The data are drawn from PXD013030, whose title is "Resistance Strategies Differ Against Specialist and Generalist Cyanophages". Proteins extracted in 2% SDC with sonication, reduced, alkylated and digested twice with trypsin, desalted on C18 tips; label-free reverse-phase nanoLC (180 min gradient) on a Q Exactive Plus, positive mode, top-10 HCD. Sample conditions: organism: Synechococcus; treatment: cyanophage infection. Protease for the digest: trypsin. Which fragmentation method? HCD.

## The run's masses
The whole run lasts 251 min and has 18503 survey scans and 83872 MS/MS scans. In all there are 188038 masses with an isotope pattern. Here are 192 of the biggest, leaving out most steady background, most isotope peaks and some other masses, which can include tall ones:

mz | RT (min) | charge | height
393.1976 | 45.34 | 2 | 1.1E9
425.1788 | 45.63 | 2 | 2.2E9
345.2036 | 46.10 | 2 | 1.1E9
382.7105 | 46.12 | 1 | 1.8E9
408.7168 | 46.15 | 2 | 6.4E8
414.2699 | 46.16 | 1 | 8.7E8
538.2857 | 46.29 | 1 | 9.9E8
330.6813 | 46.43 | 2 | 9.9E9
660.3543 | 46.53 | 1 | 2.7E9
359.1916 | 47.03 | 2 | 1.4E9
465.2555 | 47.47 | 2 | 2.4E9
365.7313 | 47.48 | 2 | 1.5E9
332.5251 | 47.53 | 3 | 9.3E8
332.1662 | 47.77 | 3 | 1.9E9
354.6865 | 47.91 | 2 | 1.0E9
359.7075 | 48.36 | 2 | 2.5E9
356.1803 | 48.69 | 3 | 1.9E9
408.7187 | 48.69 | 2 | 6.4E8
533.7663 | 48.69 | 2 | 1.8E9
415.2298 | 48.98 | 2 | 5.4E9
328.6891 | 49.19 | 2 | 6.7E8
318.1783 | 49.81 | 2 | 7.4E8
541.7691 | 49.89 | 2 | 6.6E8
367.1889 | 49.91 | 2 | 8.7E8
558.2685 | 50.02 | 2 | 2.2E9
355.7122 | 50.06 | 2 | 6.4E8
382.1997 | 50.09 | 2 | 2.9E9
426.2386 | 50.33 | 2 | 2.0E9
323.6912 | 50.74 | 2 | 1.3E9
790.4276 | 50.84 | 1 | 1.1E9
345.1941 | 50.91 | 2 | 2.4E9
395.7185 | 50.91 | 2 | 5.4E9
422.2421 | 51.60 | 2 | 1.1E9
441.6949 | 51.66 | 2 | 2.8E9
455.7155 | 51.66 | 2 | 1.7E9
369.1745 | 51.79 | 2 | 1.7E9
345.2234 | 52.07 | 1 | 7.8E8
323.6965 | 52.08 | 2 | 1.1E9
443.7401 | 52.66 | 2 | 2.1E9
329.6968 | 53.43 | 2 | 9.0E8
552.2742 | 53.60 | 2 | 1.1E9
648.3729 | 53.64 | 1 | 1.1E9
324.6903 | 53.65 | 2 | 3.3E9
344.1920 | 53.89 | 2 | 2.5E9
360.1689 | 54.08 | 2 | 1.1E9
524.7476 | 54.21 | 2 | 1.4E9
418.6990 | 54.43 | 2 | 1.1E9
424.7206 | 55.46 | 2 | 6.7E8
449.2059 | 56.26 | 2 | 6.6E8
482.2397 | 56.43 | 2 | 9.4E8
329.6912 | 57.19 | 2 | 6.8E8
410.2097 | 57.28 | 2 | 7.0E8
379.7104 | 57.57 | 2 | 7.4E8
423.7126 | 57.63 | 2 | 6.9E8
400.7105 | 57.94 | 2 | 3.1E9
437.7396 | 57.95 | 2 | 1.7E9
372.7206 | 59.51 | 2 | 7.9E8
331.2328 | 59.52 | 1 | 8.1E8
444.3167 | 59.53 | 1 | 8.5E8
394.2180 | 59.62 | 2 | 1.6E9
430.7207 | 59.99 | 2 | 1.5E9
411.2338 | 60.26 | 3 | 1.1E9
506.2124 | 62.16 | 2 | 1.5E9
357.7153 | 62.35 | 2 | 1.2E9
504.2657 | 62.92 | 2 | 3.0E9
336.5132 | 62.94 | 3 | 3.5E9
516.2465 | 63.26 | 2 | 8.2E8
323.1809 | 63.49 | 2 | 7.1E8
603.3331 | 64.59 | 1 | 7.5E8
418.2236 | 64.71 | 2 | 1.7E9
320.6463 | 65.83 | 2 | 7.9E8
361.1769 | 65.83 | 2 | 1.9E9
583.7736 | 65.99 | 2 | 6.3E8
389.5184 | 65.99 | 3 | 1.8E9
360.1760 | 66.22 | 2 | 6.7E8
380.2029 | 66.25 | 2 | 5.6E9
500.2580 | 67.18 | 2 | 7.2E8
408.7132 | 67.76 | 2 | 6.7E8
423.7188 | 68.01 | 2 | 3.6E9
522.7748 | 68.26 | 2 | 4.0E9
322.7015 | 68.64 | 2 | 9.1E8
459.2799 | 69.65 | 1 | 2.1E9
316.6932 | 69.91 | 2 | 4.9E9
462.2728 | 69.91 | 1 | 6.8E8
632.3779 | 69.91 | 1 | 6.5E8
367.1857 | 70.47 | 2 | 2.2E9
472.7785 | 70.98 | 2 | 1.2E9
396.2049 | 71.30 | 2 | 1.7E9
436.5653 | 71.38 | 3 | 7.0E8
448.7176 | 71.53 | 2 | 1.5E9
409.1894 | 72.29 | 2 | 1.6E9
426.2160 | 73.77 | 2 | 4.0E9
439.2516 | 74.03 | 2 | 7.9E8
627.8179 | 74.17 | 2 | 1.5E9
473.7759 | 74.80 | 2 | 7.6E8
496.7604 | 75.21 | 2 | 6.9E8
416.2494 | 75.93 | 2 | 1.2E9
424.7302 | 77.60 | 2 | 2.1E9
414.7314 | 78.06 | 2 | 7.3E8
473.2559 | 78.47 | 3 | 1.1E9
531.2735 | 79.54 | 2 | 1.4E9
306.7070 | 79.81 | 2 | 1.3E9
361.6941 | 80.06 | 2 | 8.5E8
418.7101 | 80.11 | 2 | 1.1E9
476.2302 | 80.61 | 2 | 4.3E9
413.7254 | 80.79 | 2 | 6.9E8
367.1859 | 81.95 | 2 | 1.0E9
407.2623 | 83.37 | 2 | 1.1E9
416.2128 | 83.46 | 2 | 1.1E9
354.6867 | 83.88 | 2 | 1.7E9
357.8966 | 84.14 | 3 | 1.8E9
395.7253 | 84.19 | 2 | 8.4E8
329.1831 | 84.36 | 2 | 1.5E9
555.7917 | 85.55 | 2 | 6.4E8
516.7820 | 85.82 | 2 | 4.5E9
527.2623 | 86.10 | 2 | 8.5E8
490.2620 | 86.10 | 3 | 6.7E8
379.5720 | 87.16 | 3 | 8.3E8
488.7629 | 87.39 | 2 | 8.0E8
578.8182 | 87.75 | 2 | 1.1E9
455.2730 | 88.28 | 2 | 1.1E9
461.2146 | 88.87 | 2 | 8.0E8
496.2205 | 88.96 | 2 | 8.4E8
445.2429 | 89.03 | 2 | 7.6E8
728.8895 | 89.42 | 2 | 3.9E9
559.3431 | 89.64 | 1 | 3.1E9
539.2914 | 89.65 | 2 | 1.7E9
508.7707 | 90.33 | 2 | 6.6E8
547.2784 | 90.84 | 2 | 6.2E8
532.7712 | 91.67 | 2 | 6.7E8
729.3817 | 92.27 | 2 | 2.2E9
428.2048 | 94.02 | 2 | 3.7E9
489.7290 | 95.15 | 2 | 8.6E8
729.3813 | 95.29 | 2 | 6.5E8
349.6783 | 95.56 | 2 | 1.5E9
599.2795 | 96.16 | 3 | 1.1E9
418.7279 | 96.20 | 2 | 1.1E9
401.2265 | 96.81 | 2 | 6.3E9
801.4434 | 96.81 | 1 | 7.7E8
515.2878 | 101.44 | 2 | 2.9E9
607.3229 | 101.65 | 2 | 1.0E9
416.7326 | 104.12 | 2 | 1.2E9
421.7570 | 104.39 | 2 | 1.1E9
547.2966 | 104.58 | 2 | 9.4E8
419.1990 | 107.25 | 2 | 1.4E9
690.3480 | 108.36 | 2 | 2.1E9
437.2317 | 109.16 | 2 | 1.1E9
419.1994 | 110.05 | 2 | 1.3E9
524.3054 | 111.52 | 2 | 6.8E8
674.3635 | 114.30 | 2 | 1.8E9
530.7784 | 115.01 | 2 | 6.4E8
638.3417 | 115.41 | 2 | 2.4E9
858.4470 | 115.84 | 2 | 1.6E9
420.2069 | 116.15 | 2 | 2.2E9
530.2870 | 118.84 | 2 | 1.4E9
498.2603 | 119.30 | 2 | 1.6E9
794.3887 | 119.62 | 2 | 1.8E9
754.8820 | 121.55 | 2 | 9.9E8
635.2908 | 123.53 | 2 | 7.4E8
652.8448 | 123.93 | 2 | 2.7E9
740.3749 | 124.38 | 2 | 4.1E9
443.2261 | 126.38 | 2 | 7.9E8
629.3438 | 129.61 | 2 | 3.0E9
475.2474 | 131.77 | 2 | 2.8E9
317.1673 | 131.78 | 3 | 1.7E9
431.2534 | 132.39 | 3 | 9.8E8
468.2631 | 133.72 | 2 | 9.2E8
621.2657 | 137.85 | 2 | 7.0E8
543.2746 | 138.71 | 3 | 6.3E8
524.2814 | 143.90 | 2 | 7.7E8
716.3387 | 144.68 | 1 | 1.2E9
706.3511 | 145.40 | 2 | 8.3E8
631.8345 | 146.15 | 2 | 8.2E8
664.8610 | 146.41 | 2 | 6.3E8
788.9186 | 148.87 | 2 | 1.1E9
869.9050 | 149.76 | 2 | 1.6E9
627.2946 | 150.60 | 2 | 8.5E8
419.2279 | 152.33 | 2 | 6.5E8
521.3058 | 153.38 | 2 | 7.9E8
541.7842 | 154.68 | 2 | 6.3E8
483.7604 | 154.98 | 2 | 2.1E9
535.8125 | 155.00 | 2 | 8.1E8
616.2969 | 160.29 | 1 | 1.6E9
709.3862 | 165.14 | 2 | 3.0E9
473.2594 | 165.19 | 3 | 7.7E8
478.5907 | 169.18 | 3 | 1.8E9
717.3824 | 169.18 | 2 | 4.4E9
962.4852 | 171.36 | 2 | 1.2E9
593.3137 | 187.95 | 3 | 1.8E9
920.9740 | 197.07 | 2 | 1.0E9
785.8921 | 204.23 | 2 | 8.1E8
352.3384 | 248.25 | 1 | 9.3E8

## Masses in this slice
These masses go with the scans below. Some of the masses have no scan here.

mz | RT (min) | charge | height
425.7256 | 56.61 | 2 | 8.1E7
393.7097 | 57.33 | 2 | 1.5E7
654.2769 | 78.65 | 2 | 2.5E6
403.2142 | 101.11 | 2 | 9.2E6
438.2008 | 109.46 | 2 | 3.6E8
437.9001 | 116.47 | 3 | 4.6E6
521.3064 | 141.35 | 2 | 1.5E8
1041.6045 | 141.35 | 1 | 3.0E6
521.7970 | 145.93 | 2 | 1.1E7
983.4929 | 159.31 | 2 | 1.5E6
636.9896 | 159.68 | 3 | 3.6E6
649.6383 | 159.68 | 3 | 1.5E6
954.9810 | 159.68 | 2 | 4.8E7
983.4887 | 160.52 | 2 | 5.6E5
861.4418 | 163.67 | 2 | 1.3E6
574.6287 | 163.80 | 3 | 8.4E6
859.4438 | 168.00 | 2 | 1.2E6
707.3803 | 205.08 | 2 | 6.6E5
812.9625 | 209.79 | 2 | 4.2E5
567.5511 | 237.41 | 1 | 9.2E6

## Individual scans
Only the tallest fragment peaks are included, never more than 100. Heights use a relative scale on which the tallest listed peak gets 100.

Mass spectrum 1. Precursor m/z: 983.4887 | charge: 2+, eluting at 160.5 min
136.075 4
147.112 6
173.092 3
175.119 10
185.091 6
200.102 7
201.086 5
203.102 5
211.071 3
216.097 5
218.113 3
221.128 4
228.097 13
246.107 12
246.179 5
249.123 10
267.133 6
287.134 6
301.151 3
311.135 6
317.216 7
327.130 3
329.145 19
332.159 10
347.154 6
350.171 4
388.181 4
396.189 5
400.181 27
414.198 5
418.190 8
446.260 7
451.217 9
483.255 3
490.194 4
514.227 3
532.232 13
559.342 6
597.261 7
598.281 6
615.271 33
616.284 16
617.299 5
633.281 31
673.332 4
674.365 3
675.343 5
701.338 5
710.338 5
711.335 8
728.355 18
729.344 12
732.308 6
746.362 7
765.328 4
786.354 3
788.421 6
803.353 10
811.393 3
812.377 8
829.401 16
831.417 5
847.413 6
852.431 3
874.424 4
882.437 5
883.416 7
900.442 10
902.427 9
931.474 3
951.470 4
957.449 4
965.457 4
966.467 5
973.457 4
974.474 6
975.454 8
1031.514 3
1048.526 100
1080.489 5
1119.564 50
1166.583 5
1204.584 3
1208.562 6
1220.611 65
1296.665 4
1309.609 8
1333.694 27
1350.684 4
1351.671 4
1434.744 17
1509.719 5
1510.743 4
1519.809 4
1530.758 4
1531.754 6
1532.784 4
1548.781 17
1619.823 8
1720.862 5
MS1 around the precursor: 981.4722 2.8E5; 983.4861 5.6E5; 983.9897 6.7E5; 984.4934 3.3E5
Peptide: (+57.02)-STTANTLTAPYNDLEAVK (medium)
Peak identities:
* 136.075 = imm Y
* 147.112 = y1
* 173.092 = internal-TA
* 185.091 = internal-TT-H2O
* 201.086 = internal-EA
* 203.102 = internal-TT
* 216.097 = internal-NT
* 218.113 = a2
* 228.097 = b2-H2O
* 246.107 = b2
* 246.179 = y2
* 287.134 = internal-TAN
* 317.216 = y3
* 329.145 = b3-H2O
* 332.159 = internal-APY
* 347.154 = b3
* 388.181 = internal-TTAN
* 400.181 = b4-H2O
* 418.190 = b4
* 446.260 = y4
* 490.194 = internal-PYND
* 514.227 = b5-H2O
* 532.232 = b5
* 559.342 = y5
* 615.271 = b6-H2O
* 633.281 = b6
* 674.365 = y6
* 728.355 = b7-H2O
* 729.344 = b7-NH3
* 746.362 = b7
* 788.421 = y7
* 829.401 = b8-H2O
* 847.413 = b8
* 852.431 = y16-NH3++
* 900.442 = b9-H2O
* 951.470 = y8
* 974.474 = precursor-H2O++
* 1048.526 = y9
* 1119.564 = y10
* 1220.611 = y11
* 1333.694 = y12
* 1434.744 = y13
* 1530.758 = y14-H2O
* 1531.754 = y14-NH3
* 1548.781 = y14
* 1619.823 = y15
* 1720.862 = y16

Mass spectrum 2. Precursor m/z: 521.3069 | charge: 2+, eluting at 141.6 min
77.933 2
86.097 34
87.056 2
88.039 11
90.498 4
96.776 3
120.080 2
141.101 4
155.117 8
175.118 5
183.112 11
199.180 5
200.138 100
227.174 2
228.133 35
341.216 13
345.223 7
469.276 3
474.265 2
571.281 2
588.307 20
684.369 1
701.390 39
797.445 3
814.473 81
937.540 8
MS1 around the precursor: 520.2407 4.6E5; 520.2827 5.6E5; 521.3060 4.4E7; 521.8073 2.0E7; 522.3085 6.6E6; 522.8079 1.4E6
Peptide: NILLNEGLR (high)
Peak identities:
* 86.097 = imm L/I
* 87.056 = a1
* 175.118 = y1
* 199.180 = internal-IL-CO
* 200.138 = a2
* 227.174 = internal-IL
* 228.133 = b2
* 341.216 = b3
* 345.223 = y3
* 474.265 = y4
* 571.281 = y5-NH3
* 588.307 = y5
* 684.369 = y6-NH3
* 701.390 = y6
* 797.445 = y7-NH3
* 814.473 = y7

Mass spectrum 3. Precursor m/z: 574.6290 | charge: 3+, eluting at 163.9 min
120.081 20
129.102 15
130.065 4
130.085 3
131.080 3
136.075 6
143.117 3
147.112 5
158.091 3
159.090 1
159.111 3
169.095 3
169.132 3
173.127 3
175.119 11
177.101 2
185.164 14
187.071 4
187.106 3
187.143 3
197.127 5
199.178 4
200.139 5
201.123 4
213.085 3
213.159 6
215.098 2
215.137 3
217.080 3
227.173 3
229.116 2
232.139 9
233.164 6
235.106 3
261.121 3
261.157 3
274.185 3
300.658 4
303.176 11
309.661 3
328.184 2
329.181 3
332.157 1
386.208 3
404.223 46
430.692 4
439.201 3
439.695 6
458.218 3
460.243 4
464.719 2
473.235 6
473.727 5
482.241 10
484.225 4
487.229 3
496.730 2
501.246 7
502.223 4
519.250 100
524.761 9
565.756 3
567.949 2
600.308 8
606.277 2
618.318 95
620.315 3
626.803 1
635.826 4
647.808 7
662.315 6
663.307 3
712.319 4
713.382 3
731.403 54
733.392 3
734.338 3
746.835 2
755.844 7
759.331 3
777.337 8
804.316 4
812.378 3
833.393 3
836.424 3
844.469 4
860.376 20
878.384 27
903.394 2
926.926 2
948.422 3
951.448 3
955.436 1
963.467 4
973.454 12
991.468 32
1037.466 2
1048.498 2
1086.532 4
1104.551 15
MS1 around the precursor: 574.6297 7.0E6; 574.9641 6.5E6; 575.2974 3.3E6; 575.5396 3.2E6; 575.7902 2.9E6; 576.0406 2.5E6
Peptide: AKEEGFDTLLVDTAGR (high)
Peak identities:
* 120.081 = imm F
* 158.091 = y1-NH3
* 175.119 = y1
* 185.164 = internal-LV-CO
* 187.071 = internal-EG
* 187.143 = internal-TL-CO
* 197.127 = internal-TL-H2O
* 199.178 = internal-LL-CO
* 200.139 = b2
* 213.159 = internal-LV
* 215.137 = internal-TL
* 217.080 = internal-DT
* 227.173 = internal-LL
* 232.139 = y2
* 300.658 = y6-H2O++
* 303.176 = y3
* 309.661 = y6++
* 328.184 = internal-LVD
* 329.181 = b3
* 386.208 = y4-H2O
* 404.223 = y4
* 430.692 = b8-H2O++
* 439.695 = b8++
* 458.218 = b4
* 487.229 = b9-H2O++
* 502.223 = y5-NH3
* 519.250 = y5
* 600.308 = y6-H2O
* 618.318 = y6
* 662.315 = b6
* 731.403 = y7
* 759.331 = b7-H2O
* 777.337 = b7
* 860.376 = b8-H2O
* 878.384 = b8
* 973.454 = b9-H2O
* 991.468 = b9
* 1086.532 = b10-H2O
* 1104.551 = b10

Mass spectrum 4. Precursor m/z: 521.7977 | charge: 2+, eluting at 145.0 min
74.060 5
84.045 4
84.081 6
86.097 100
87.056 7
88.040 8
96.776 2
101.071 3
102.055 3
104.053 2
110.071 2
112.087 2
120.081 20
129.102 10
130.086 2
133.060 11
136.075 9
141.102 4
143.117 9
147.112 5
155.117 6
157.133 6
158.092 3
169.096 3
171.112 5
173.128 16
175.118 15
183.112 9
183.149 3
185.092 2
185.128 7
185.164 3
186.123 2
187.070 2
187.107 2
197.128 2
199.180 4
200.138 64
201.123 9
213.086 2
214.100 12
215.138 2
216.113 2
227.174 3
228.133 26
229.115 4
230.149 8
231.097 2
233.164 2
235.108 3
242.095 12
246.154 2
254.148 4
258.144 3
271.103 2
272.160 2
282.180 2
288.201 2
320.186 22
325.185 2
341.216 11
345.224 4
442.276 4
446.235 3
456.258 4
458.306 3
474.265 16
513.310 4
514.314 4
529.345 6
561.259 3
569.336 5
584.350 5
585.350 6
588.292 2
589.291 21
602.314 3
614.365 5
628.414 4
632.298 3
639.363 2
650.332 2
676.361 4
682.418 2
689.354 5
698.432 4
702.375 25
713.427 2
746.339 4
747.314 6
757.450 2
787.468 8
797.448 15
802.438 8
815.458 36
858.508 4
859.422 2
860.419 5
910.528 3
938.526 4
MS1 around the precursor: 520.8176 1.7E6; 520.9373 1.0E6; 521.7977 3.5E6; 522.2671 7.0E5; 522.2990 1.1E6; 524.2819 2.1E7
Against scan 2, the neutral mass is about 0.98 Da heavier. The peaks in common include that scan's b2, b3, y1, y3 and y4. Shifted by that mass: scan 2's y5 to 589.291, y6 to 702.375, y7 to 815.458.
Peptide: NILLN(+0.98)EGLR (high)
Peak identities:
* 84.045 = imm E-H2O
* 86.097 = imm L/I
* 87.056 = a1
* 102.055 = imm E
* 112.087 = imm R-NH3
* 143.117 = internal-GL-CO
* 158.092 = y1-NH3
* 171.112 = internal-GL
* 175.118 = y1
* 187.070 = internal-EG
* 199.180 = internal-IL-CO
* 200.138 = a2
* 201.123 = internal-LN(+0.98)-CO
* 227.174 = internal-IL
* 228.133 = b2
* 229.115 = internal-LN(+0.98)
* 288.201 = y2
* 341.216 = b3
* 345.224 = y3
* 456.258 = y4-H2O
* 474.265 = y4
* 589.291 = y5
* 702.375 = y6
* 797.448 = y7-H2O
* 815.458 = y7
* 910.528 = y8-H2O

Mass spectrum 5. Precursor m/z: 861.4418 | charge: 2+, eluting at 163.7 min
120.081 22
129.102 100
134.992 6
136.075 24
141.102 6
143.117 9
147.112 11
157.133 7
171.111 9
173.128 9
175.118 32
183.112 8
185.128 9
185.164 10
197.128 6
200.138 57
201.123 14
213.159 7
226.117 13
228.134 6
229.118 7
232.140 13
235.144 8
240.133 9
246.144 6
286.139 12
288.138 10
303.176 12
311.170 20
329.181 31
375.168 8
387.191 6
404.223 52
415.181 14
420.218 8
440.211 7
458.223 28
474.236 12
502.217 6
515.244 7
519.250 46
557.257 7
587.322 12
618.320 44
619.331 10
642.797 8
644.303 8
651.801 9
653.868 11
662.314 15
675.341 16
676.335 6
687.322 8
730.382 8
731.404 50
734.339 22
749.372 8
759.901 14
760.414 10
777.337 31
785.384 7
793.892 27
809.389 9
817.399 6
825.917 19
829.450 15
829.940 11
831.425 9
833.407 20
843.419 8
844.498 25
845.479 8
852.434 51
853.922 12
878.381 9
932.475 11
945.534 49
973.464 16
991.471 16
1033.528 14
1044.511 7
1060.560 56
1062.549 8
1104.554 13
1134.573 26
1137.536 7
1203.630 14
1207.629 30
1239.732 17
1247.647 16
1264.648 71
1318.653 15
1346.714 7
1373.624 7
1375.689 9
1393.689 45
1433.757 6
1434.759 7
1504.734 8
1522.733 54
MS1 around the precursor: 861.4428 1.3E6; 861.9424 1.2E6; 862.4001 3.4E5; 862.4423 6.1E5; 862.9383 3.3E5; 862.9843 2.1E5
Same neutral mass as scan 3, at another charge and at about the same time. Recurring here: that scan's b10, y1, y2, y3, y4, y5, y6 and y7.
Peptide: AKEEGFDTLLVDTAGR (high)
Peak identities:
* 120.081 = imm F
* 175.118 = y1
* 183.112 = b2-NH3
* 185.164 = internal-LV-CO
* 200.138 = b2
* 213.159 = internal-LV
* 232.140 = y2
* 303.176 = y3
* 311.170 = b3-H2O
* 329.181 = b3
* 404.223 = y4
* 440.211 = b4-H2O
* 458.223 = b4
* 515.244 = b5
* 519.250 = y5
* 618.320 = y6
* 644.303 = b6-H2O
* 662.314 = b6
* 731.404 = y7
* 777.337 = b7
* 817.399 = y15-NH3++
* 825.917 = y15++
* 852.434 = precursor-H2O++
* 878.381 = b8
* 945.534 = y9
* 973.464 = b9-H2O
* 991.471 = b9
* 1060.560 = y10
* 1104.554 = b10
* 1203.630 = b11
* 1207.629 = y11
* 1264.648 = y12
* 1318.653 = b12
* 1375.689 = y13-H2O
* 1393.689 = y13
* 1504.734 = y14-H2O
* 1522.733 = y14

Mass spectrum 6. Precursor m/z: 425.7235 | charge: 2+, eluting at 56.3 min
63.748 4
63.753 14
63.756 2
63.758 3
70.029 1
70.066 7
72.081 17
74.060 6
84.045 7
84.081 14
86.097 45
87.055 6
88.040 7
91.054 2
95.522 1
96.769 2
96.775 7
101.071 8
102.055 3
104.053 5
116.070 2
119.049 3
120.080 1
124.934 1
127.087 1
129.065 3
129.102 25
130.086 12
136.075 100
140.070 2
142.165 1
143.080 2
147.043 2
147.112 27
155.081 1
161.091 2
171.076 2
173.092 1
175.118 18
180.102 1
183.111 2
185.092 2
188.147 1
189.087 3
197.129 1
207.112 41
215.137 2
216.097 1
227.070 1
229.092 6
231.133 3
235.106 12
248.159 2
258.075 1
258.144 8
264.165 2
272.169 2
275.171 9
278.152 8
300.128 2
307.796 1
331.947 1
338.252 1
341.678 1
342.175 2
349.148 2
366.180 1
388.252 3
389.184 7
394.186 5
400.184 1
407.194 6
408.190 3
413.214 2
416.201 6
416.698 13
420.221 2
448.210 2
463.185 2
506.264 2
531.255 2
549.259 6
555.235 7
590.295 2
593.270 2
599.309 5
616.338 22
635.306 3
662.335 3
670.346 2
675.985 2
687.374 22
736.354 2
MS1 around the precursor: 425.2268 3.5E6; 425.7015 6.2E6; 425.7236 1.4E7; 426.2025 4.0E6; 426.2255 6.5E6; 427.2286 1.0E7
Peptide: YANNLQK (high)
Peak identities:
* 84.045 = imm Q-NH3
* 84.081 = imm K-NH3
* 86.097 = imm L/I
* 87.055 = imm N
* 101.071 = imm Q
* 129.102 = y1-H2O
* 130.086 = y1-NH3
* 136.075 = imm Y
* 147.112 = y1
* 207.112 = a2
* 229.092 = internal-NN
* 235.106 = b2
* 258.144 = y2-NH3
* 275.171 = y2
* 300.128 = internal-ANN
* 342.175 = internal-NNL
* 349.148 = b3
* 388.252 = y3
* 413.214 = internal-ANNL
* 599.309 = y5-NH3
* 616.338 = y5
* 670.346 = y6-NH3
* 687.374 = y6

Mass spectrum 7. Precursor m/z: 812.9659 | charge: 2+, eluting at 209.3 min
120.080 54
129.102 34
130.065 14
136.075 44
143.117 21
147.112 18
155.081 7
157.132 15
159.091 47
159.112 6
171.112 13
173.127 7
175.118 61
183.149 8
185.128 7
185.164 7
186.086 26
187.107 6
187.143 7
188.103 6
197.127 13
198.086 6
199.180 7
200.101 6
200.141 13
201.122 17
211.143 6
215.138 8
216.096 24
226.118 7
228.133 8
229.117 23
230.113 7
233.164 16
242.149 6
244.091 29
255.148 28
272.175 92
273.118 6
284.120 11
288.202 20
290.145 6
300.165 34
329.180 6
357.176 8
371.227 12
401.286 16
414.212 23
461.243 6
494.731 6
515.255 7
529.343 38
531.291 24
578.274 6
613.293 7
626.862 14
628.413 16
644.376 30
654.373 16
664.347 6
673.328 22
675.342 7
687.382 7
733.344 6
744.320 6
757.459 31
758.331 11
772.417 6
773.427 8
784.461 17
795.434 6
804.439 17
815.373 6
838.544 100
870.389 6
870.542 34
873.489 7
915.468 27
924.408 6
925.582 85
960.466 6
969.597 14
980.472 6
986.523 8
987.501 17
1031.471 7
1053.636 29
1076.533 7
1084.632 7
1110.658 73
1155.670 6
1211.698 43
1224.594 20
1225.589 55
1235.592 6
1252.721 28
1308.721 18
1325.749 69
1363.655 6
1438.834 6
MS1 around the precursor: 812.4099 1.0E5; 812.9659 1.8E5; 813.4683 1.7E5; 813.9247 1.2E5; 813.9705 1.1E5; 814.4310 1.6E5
Peptide: WLNTGQSPLVQLIR (fairly high)
Peak identities:
* 159.091 = imm W
* 175.118 = y1
* 183.149 = internal-PL-CO
* 186.086 = internal-GQ
* 188.103 = internal-NT-CO
* 198.086 = internal-NT-H2O
* 211.143 = internal-PL
* 216.096 = internal-NT
* 228.133 = internal-LN
* 242.149 = internal-QL
* 272.175 = a2
* 273.118 = internal-NTG
* 288.202 = y2
* 329.180 = internal-LNT
* 401.286 = y3
* 414.212 = b3
* 515.255 = b4
* 529.343 = y4
* 628.413 = y5
* 654.373 = y12-H2O++
* 804.439 = precursor-NH3++
* 838.544 = y7
* 925.582 = y8
* 980.472 = b9-NH3
* 1053.636 = y9
* 1110.658 = y10
* 1211.698 = y11
* 1308.721 = y12-NH3
* 1325.749 = y12
* 1438.834 = y13

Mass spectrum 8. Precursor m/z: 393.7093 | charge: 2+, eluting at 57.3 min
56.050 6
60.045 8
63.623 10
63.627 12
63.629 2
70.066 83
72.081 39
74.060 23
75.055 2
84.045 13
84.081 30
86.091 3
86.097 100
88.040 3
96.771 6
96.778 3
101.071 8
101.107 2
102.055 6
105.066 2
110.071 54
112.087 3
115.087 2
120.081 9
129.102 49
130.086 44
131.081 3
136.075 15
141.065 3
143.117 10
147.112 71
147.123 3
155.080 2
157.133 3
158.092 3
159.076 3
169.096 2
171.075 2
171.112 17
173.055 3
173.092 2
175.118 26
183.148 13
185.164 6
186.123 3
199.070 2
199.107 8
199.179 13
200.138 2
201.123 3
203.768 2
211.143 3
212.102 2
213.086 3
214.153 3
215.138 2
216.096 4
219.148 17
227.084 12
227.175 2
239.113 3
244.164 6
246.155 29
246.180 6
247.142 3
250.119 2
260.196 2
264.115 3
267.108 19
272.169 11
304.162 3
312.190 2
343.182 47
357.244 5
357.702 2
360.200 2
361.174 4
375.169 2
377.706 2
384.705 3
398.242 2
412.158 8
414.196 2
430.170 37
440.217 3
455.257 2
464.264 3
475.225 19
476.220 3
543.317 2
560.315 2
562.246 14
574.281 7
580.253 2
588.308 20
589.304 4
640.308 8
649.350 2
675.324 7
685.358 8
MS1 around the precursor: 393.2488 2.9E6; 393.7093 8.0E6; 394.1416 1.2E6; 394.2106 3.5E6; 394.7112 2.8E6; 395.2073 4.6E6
Peptide: TPLN(+0.98)NAR (medium); or TPLNN(+0.98)AR (very low)
Peak identities for the leading candidate:
* 70.066 = imm P
* 74.060 = a1
* 86.097 = imm L/I
* 112.087 = imm R-NH3
* 158.092 = y1-NH3
* 171.112 = a2
* 175.118 = y1
* 199.107 = b2
* 246.155 = y2
* 312.190 = b3
* 343.182 = y6++
* 360.200 = y3
* 384.705 = precursor-H2O++
* 414.196 = internal-LN(+0.98)NA
* 475.225 = y4
* 588.308 = y5
* 685.358 = y6

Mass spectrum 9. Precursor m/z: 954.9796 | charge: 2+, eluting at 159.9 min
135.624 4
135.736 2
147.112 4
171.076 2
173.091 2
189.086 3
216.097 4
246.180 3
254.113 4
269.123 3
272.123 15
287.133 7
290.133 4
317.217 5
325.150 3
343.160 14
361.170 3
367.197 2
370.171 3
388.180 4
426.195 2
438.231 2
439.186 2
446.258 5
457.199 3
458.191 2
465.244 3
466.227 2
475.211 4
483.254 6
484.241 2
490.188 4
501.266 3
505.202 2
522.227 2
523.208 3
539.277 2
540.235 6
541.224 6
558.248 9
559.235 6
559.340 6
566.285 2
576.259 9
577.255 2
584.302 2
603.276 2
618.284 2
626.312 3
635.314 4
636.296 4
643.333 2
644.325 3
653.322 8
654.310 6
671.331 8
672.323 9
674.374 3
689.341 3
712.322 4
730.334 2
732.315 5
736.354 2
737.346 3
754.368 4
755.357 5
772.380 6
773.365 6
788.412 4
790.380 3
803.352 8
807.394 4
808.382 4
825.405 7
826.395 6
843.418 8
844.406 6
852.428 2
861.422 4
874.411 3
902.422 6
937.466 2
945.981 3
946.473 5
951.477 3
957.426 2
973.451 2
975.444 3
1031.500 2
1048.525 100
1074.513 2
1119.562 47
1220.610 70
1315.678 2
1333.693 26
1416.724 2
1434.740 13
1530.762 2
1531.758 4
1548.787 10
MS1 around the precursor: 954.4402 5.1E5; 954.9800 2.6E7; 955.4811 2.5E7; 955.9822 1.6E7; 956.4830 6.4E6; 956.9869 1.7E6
Peptide: STTANTLTAPYNDLEAVK (high)
Peak identities:
* 147.112 = y1
* 171.076 = b2-H2O
* 173.091 = internal-TA
* 189.086 = b2
* 216.097 = internal-NT
* 246.180 = y2
* 269.123 = internal-TAN-H2O
* 272.123 = b3-H2O
* 287.133 = internal-TAN
* 290.133 = b3
* 317.217 = y3
* 343.160 = b4-H2O
* 361.170 = b4
* 388.180 = internal-TTAN
* 446.258 = y4
* 457.199 = b5-H2O
* 475.211 = b5
* 490.188 = internal-PYND
* 558.248 = b6-H2O
* 559.235 = b6-NH3
* 559.340 = y5
* 576.259 = b6
* 603.276 = internal-PYNDL
* 671.331 = b7-H2O
* 674.374 = y6
* 689.341 = b7
* 732.315 = internal-PYNDLE
* 772.380 = b8-H2O
* 773.365 = b8-NH3
* 788.412 = y7
* 843.418 = b9-H2O
* 844.406 = b9-NH3
* 852.428 = y16-NH3++
* 861.422 = b9
* 951.477 = y8
* 1031.500 = y9-NH3
* 1048.525 = y9
* 1119.562 = y10
* 1220.610 = y11
* 1315.678 = y12-H2O
* 1333.693 = y12
* 1416.724 = y13-H2O
* 1434.740 = y13
* 1530.762 = y14-H2O
* 1531.758 = y14-NH3
* 1548.787 = y14

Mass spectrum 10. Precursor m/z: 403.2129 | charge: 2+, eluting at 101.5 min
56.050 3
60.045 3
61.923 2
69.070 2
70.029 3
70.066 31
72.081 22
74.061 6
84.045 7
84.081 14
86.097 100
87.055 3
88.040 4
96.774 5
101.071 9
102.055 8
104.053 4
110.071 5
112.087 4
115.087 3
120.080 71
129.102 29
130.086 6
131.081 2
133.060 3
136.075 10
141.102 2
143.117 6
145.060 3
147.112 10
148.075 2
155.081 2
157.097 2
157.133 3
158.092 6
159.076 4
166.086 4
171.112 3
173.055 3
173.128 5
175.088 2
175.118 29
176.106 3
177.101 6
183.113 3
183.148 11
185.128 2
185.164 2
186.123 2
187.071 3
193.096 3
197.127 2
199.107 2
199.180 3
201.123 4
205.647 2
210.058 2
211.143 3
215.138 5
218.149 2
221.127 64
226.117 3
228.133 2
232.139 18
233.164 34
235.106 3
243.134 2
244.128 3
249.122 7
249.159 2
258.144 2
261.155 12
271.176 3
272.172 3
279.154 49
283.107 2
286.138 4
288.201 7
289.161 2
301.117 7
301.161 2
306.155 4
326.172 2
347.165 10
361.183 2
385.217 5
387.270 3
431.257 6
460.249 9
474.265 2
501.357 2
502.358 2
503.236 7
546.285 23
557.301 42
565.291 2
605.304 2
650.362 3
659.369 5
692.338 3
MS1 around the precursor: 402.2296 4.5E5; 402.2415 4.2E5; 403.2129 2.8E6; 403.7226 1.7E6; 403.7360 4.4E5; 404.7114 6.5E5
Peptide: TFPIN(+0.98)GR (high)
Peak identities:
* 70.066 = imm P
* 74.061 = a1
* 86.097 = imm L/I
* 112.087 = imm R-NH3
* 120.080 = imm F
* 145.060 = internal-N(+0.98)G-CO
* 158.092 = y1-NH3
* 173.055 = internal-N(+0.98)G
* 175.118 = y1
* 183.148 = internal-PI-CO
* 211.143 = internal-PI
* 221.127 = a2
* 232.139 = y2
* 249.122 = b2
* 279.154 = y5++
* 286.138 = internal-IN(+0.98)G
* 326.172 = internal-PIN(+0.98)
* 347.165 = y3
* 460.249 = y4
* 557.301 = y5

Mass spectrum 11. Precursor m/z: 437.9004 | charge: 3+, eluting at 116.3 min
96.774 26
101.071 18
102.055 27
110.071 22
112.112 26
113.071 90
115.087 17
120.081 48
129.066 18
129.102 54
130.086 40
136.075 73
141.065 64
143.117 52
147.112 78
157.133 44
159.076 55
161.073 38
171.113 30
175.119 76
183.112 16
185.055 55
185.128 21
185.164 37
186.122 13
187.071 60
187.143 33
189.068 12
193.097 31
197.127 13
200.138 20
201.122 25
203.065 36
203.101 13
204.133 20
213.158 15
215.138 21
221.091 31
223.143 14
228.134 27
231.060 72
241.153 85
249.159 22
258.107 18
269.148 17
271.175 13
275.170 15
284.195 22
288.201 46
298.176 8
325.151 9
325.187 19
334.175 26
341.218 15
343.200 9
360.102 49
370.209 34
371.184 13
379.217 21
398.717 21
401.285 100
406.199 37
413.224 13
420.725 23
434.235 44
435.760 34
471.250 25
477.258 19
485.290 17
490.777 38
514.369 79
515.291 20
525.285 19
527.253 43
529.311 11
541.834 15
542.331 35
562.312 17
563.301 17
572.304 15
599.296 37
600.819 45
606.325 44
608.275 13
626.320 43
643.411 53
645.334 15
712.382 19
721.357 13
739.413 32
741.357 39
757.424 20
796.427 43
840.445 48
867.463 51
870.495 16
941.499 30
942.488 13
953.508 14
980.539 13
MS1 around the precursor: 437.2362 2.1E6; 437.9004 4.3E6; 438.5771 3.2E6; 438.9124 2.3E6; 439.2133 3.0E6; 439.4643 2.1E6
Peptide: ADALTTIVHQDK (high)
Peak identities:
* 101.071 = imm Q
* 110.071 = imm H
* 129.102 = y1-H2O
* 130.086 = y1-NH3
* 147.112 = y1
* 159.076 = a2
* 187.071 = b2
* 258.107 = b3
* 370.209 = y6++
* 371.184 = b4
* 420.725 = y7++
* 471.250 = y8++
* 527.253 = y4
* 626.320 = y5
* 739.413 = y6
* 840.445 = y7
* 941.499 = y8

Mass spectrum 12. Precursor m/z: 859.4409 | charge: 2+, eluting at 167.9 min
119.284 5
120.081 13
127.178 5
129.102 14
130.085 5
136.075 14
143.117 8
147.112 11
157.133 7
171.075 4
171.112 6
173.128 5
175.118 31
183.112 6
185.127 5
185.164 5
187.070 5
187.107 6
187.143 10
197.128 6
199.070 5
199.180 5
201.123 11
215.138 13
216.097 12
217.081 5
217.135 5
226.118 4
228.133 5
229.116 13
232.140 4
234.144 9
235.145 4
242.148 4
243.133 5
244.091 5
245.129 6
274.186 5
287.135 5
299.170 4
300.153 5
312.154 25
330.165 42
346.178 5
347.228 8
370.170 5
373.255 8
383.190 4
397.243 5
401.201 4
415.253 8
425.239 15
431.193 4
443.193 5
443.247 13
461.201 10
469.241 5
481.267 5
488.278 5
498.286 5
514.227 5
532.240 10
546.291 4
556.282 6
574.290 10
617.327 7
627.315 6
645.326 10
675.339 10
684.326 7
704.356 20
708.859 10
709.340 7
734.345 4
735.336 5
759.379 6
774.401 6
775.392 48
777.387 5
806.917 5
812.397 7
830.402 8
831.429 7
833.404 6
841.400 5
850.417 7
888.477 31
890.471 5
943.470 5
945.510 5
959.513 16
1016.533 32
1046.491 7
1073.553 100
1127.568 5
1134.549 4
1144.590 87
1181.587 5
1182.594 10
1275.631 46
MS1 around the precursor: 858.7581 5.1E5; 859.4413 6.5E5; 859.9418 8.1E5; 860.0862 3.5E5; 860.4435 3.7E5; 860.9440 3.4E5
Peptide: LDTLMAGGAIASEDVVR (high)
Peak identities:
* 157.133 = internal-AI-CO
* 175.118 = y1
* 185.127 = internal-AI
* 187.143 = internal-TL-CO
* 197.128 = internal-TL-H2O
* 199.070 = internal-DT-H2O
* 201.123 = a2
* 215.138 = internal-TL
* 217.081 = internal-DT
* 217.135 = internal-LM-CO
* 229.116 = b2
* 242.148 = internal-GAI
* 245.129 = internal-LM
* 274.186 = y2
* 299.170 = internal-GGAI
* 312.154 = b3-H2O
* 330.165 = b3
* 346.178 = internal-TLM
* 373.255 = y3
* 401.201 = internal-IASE
* 415.253 = a4
* 425.239 = b4-H2O
* 443.247 = b4
* 488.278 = y4
* 546.291 = a5
* 556.282 = b5-H2O
* 574.290 = b5
* 617.327 = y5
* 627.315 = b6-H2O
* 645.326 = b6
* 704.356 = y6
* 775.392 = y7
* 812.397 = b9-H2O
* 830.402 = b9
* 888.477 = y8
* 959.513 = y9
* 1016.533 = y10
* 1073.553 = y11
* 1127.568 = y12-NH3
* 1144.590 = y12
* 1275.631 = y13

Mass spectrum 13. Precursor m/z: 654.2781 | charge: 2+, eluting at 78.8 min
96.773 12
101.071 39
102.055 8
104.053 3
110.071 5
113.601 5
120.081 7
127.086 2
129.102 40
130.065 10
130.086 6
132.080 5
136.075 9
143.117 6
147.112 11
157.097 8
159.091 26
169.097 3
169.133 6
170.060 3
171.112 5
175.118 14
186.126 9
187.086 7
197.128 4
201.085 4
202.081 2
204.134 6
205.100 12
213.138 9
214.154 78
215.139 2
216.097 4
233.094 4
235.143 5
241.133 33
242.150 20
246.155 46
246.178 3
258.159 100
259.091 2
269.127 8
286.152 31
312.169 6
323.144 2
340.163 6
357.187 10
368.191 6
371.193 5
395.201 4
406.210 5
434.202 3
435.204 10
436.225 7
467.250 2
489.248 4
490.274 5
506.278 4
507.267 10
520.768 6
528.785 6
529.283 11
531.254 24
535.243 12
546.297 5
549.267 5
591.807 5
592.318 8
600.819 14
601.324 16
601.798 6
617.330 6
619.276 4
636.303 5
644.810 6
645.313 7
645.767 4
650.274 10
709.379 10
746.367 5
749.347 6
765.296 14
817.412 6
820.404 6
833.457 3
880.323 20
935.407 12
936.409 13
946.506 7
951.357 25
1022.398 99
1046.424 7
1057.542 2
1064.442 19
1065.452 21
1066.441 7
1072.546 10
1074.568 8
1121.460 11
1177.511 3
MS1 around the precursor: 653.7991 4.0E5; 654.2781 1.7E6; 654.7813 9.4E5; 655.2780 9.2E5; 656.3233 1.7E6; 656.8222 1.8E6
Peptide: WVAADDDSSN(+0.98)AR (high)
Peak identities:
* 159.091 = imm W
* 175.118 = y1
* 242.150 = internal-VAA
* 246.155 = y2
* 258.159 = a2
* 286.152 = b2
* 357.187 = b3
* 535.243 = y5
* 645.767 = precursor-NH3++
* 650.274 = y6
* 765.296 = y7
* 880.323 = y8
* 951.357 = y9
* 1022.398 = y10
* 1121.460 = y11

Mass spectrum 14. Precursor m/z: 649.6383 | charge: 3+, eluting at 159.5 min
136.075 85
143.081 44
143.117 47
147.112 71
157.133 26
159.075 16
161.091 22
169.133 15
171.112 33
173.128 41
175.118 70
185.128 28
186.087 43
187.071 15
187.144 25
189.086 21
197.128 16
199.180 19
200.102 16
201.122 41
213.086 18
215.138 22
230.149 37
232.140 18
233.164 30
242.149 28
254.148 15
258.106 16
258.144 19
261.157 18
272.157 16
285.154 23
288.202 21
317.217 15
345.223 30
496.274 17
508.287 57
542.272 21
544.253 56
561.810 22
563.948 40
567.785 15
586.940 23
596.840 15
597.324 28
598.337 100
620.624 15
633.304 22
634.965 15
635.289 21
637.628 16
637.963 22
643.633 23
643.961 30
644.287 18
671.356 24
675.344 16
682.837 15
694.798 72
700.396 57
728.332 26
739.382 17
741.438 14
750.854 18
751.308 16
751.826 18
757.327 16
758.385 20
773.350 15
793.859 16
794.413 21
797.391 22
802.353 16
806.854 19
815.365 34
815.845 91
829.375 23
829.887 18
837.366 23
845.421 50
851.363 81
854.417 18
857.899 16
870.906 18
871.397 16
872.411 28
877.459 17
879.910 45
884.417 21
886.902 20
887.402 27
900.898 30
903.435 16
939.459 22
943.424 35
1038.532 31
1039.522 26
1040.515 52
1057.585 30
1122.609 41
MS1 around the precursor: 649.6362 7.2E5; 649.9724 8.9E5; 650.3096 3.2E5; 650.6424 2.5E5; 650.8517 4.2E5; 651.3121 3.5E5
Peptide: unknown

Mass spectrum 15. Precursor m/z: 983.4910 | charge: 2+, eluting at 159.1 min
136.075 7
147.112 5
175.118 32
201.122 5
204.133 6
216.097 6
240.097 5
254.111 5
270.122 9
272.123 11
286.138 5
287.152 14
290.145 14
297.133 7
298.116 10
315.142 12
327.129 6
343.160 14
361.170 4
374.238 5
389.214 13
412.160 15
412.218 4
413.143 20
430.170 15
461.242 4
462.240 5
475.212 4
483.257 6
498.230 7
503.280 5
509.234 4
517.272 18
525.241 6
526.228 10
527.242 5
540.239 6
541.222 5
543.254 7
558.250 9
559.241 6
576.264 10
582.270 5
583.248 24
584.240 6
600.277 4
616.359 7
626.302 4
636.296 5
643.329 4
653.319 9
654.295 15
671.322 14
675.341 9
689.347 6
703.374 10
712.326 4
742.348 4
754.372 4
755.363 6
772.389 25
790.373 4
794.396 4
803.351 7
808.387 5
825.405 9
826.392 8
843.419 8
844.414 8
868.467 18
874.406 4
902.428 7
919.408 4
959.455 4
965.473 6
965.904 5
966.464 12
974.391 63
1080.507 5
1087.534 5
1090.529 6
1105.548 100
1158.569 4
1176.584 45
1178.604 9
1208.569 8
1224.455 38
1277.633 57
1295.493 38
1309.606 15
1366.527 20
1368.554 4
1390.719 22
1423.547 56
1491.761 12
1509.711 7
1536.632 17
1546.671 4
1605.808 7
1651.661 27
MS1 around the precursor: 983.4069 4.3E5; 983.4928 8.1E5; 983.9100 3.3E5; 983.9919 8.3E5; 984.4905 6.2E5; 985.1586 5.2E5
Relative to scan 9, this peptide measures about 57.02 Da heavier. Recurring here: that scan's b4, b5, b6 and b7. Shifted by that mass: scan 9's y1 to 204.133, y3 to 374.238, y4 to 503.280, y5 to 616.359, y9 to 1105.548.
Peptide: STTANTLTAPYNDLEAVK(+57.02) (low); or STTANTLTAPYNDLE(+57.02)AVK (very low)
Peak identities for the leading candidate:
* 136.075 = imm Y
* 204.133 = y1
* 272.123 = b3-H2O
* 343.160 = b4-H2O
* 361.170 = b4
* 374.238 = y3
* 475.212 = b5
* 503.280 = y4
* 558.250 = b6-H2O
* 576.264 = b6
* 616.359 = y5
* 689.347 = b7
* 794.396 = y14-H2O++
* 843.419 = b9-H2O
* 1087.534 = y9-H2O
* 1105.548 = y9
* 1158.569 = y10-H2O
* 1176.584 = y10
* 1277.633 = y11
* 1390.719 = y12
* 1491.761 = y13
* 1605.808 = y14

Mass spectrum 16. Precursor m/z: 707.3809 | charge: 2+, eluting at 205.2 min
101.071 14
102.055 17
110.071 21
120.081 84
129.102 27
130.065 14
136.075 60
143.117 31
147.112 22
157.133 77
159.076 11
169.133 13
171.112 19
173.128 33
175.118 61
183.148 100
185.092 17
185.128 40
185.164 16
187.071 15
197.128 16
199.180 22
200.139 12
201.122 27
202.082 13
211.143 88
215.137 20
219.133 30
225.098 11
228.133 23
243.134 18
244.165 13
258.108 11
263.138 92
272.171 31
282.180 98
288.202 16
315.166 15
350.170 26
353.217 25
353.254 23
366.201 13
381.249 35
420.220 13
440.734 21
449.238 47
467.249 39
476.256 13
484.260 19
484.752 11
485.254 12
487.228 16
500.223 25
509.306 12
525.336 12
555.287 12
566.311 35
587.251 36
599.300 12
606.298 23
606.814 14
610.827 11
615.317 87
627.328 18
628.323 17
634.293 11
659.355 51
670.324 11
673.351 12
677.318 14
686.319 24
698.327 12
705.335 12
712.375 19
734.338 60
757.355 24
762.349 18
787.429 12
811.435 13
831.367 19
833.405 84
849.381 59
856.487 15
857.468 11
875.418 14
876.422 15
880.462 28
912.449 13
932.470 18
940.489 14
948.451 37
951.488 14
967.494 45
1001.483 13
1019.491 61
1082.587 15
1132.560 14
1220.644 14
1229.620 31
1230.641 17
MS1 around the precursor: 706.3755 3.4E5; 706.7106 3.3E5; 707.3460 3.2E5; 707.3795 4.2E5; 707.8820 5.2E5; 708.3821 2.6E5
Peptide: AIPLAVSGAFHSPF (high)
Peak identities:
* 110.071 = imm H
* 120.081 = imm F
* 157.133 = a2
* 185.128 = b2
* 263.138 = y2
* 282.180 = b3
* 315.166 = internal-AVSG
* 350.170 = y3
* 381.249 = internal-PLAV
* 487.228 = y4
* 615.317 = y12++
* 634.293 = y5
* 705.335 = y6
* 762.349 = y7
* 831.367 = y8-H2O
* 849.381 = y8
* 948.451 = y9
* 1001.483 = y10-H2O
* 1019.491 = y10
* 1132.560 = y11
* 1229.620 = y12
* 1230.641 = b13-H2O

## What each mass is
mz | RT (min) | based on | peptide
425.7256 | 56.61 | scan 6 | YANNLQK
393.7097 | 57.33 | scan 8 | TPLN(+0.98)NAR (site uncertain)
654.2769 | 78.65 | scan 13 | WVAADDDSSN(+0.98)AR
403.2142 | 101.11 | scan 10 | TFPIN(+0.98)GR
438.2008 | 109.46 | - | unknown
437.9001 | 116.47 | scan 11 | ADALTTIVHQDK
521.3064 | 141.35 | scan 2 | NILLNEGLR
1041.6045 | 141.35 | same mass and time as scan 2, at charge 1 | NILLNEGLR
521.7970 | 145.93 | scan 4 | NILLN(+0.98)EGLR
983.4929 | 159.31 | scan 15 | STTANTLTAPYNDLEAVK(+57.02) (uncertain)
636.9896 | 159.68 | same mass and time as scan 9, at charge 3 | STTANTLTAPYNDLEAVK
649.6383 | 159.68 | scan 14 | unknown
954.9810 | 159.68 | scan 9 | STTANTLTAPYNDLEAVK
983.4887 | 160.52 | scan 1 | (+57.02)-STTANTLTAPYNDLEAVK (uncertain)
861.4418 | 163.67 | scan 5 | AKEEGFDTLLVDTAGR
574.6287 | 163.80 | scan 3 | AKEEGFDTLLVDTAGR
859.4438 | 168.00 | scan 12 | LDTLMAGGAIASEDVVR
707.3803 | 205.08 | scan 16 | AIPLAVSGAFHSPF
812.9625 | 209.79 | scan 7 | WLNTGQSPLVQLIR
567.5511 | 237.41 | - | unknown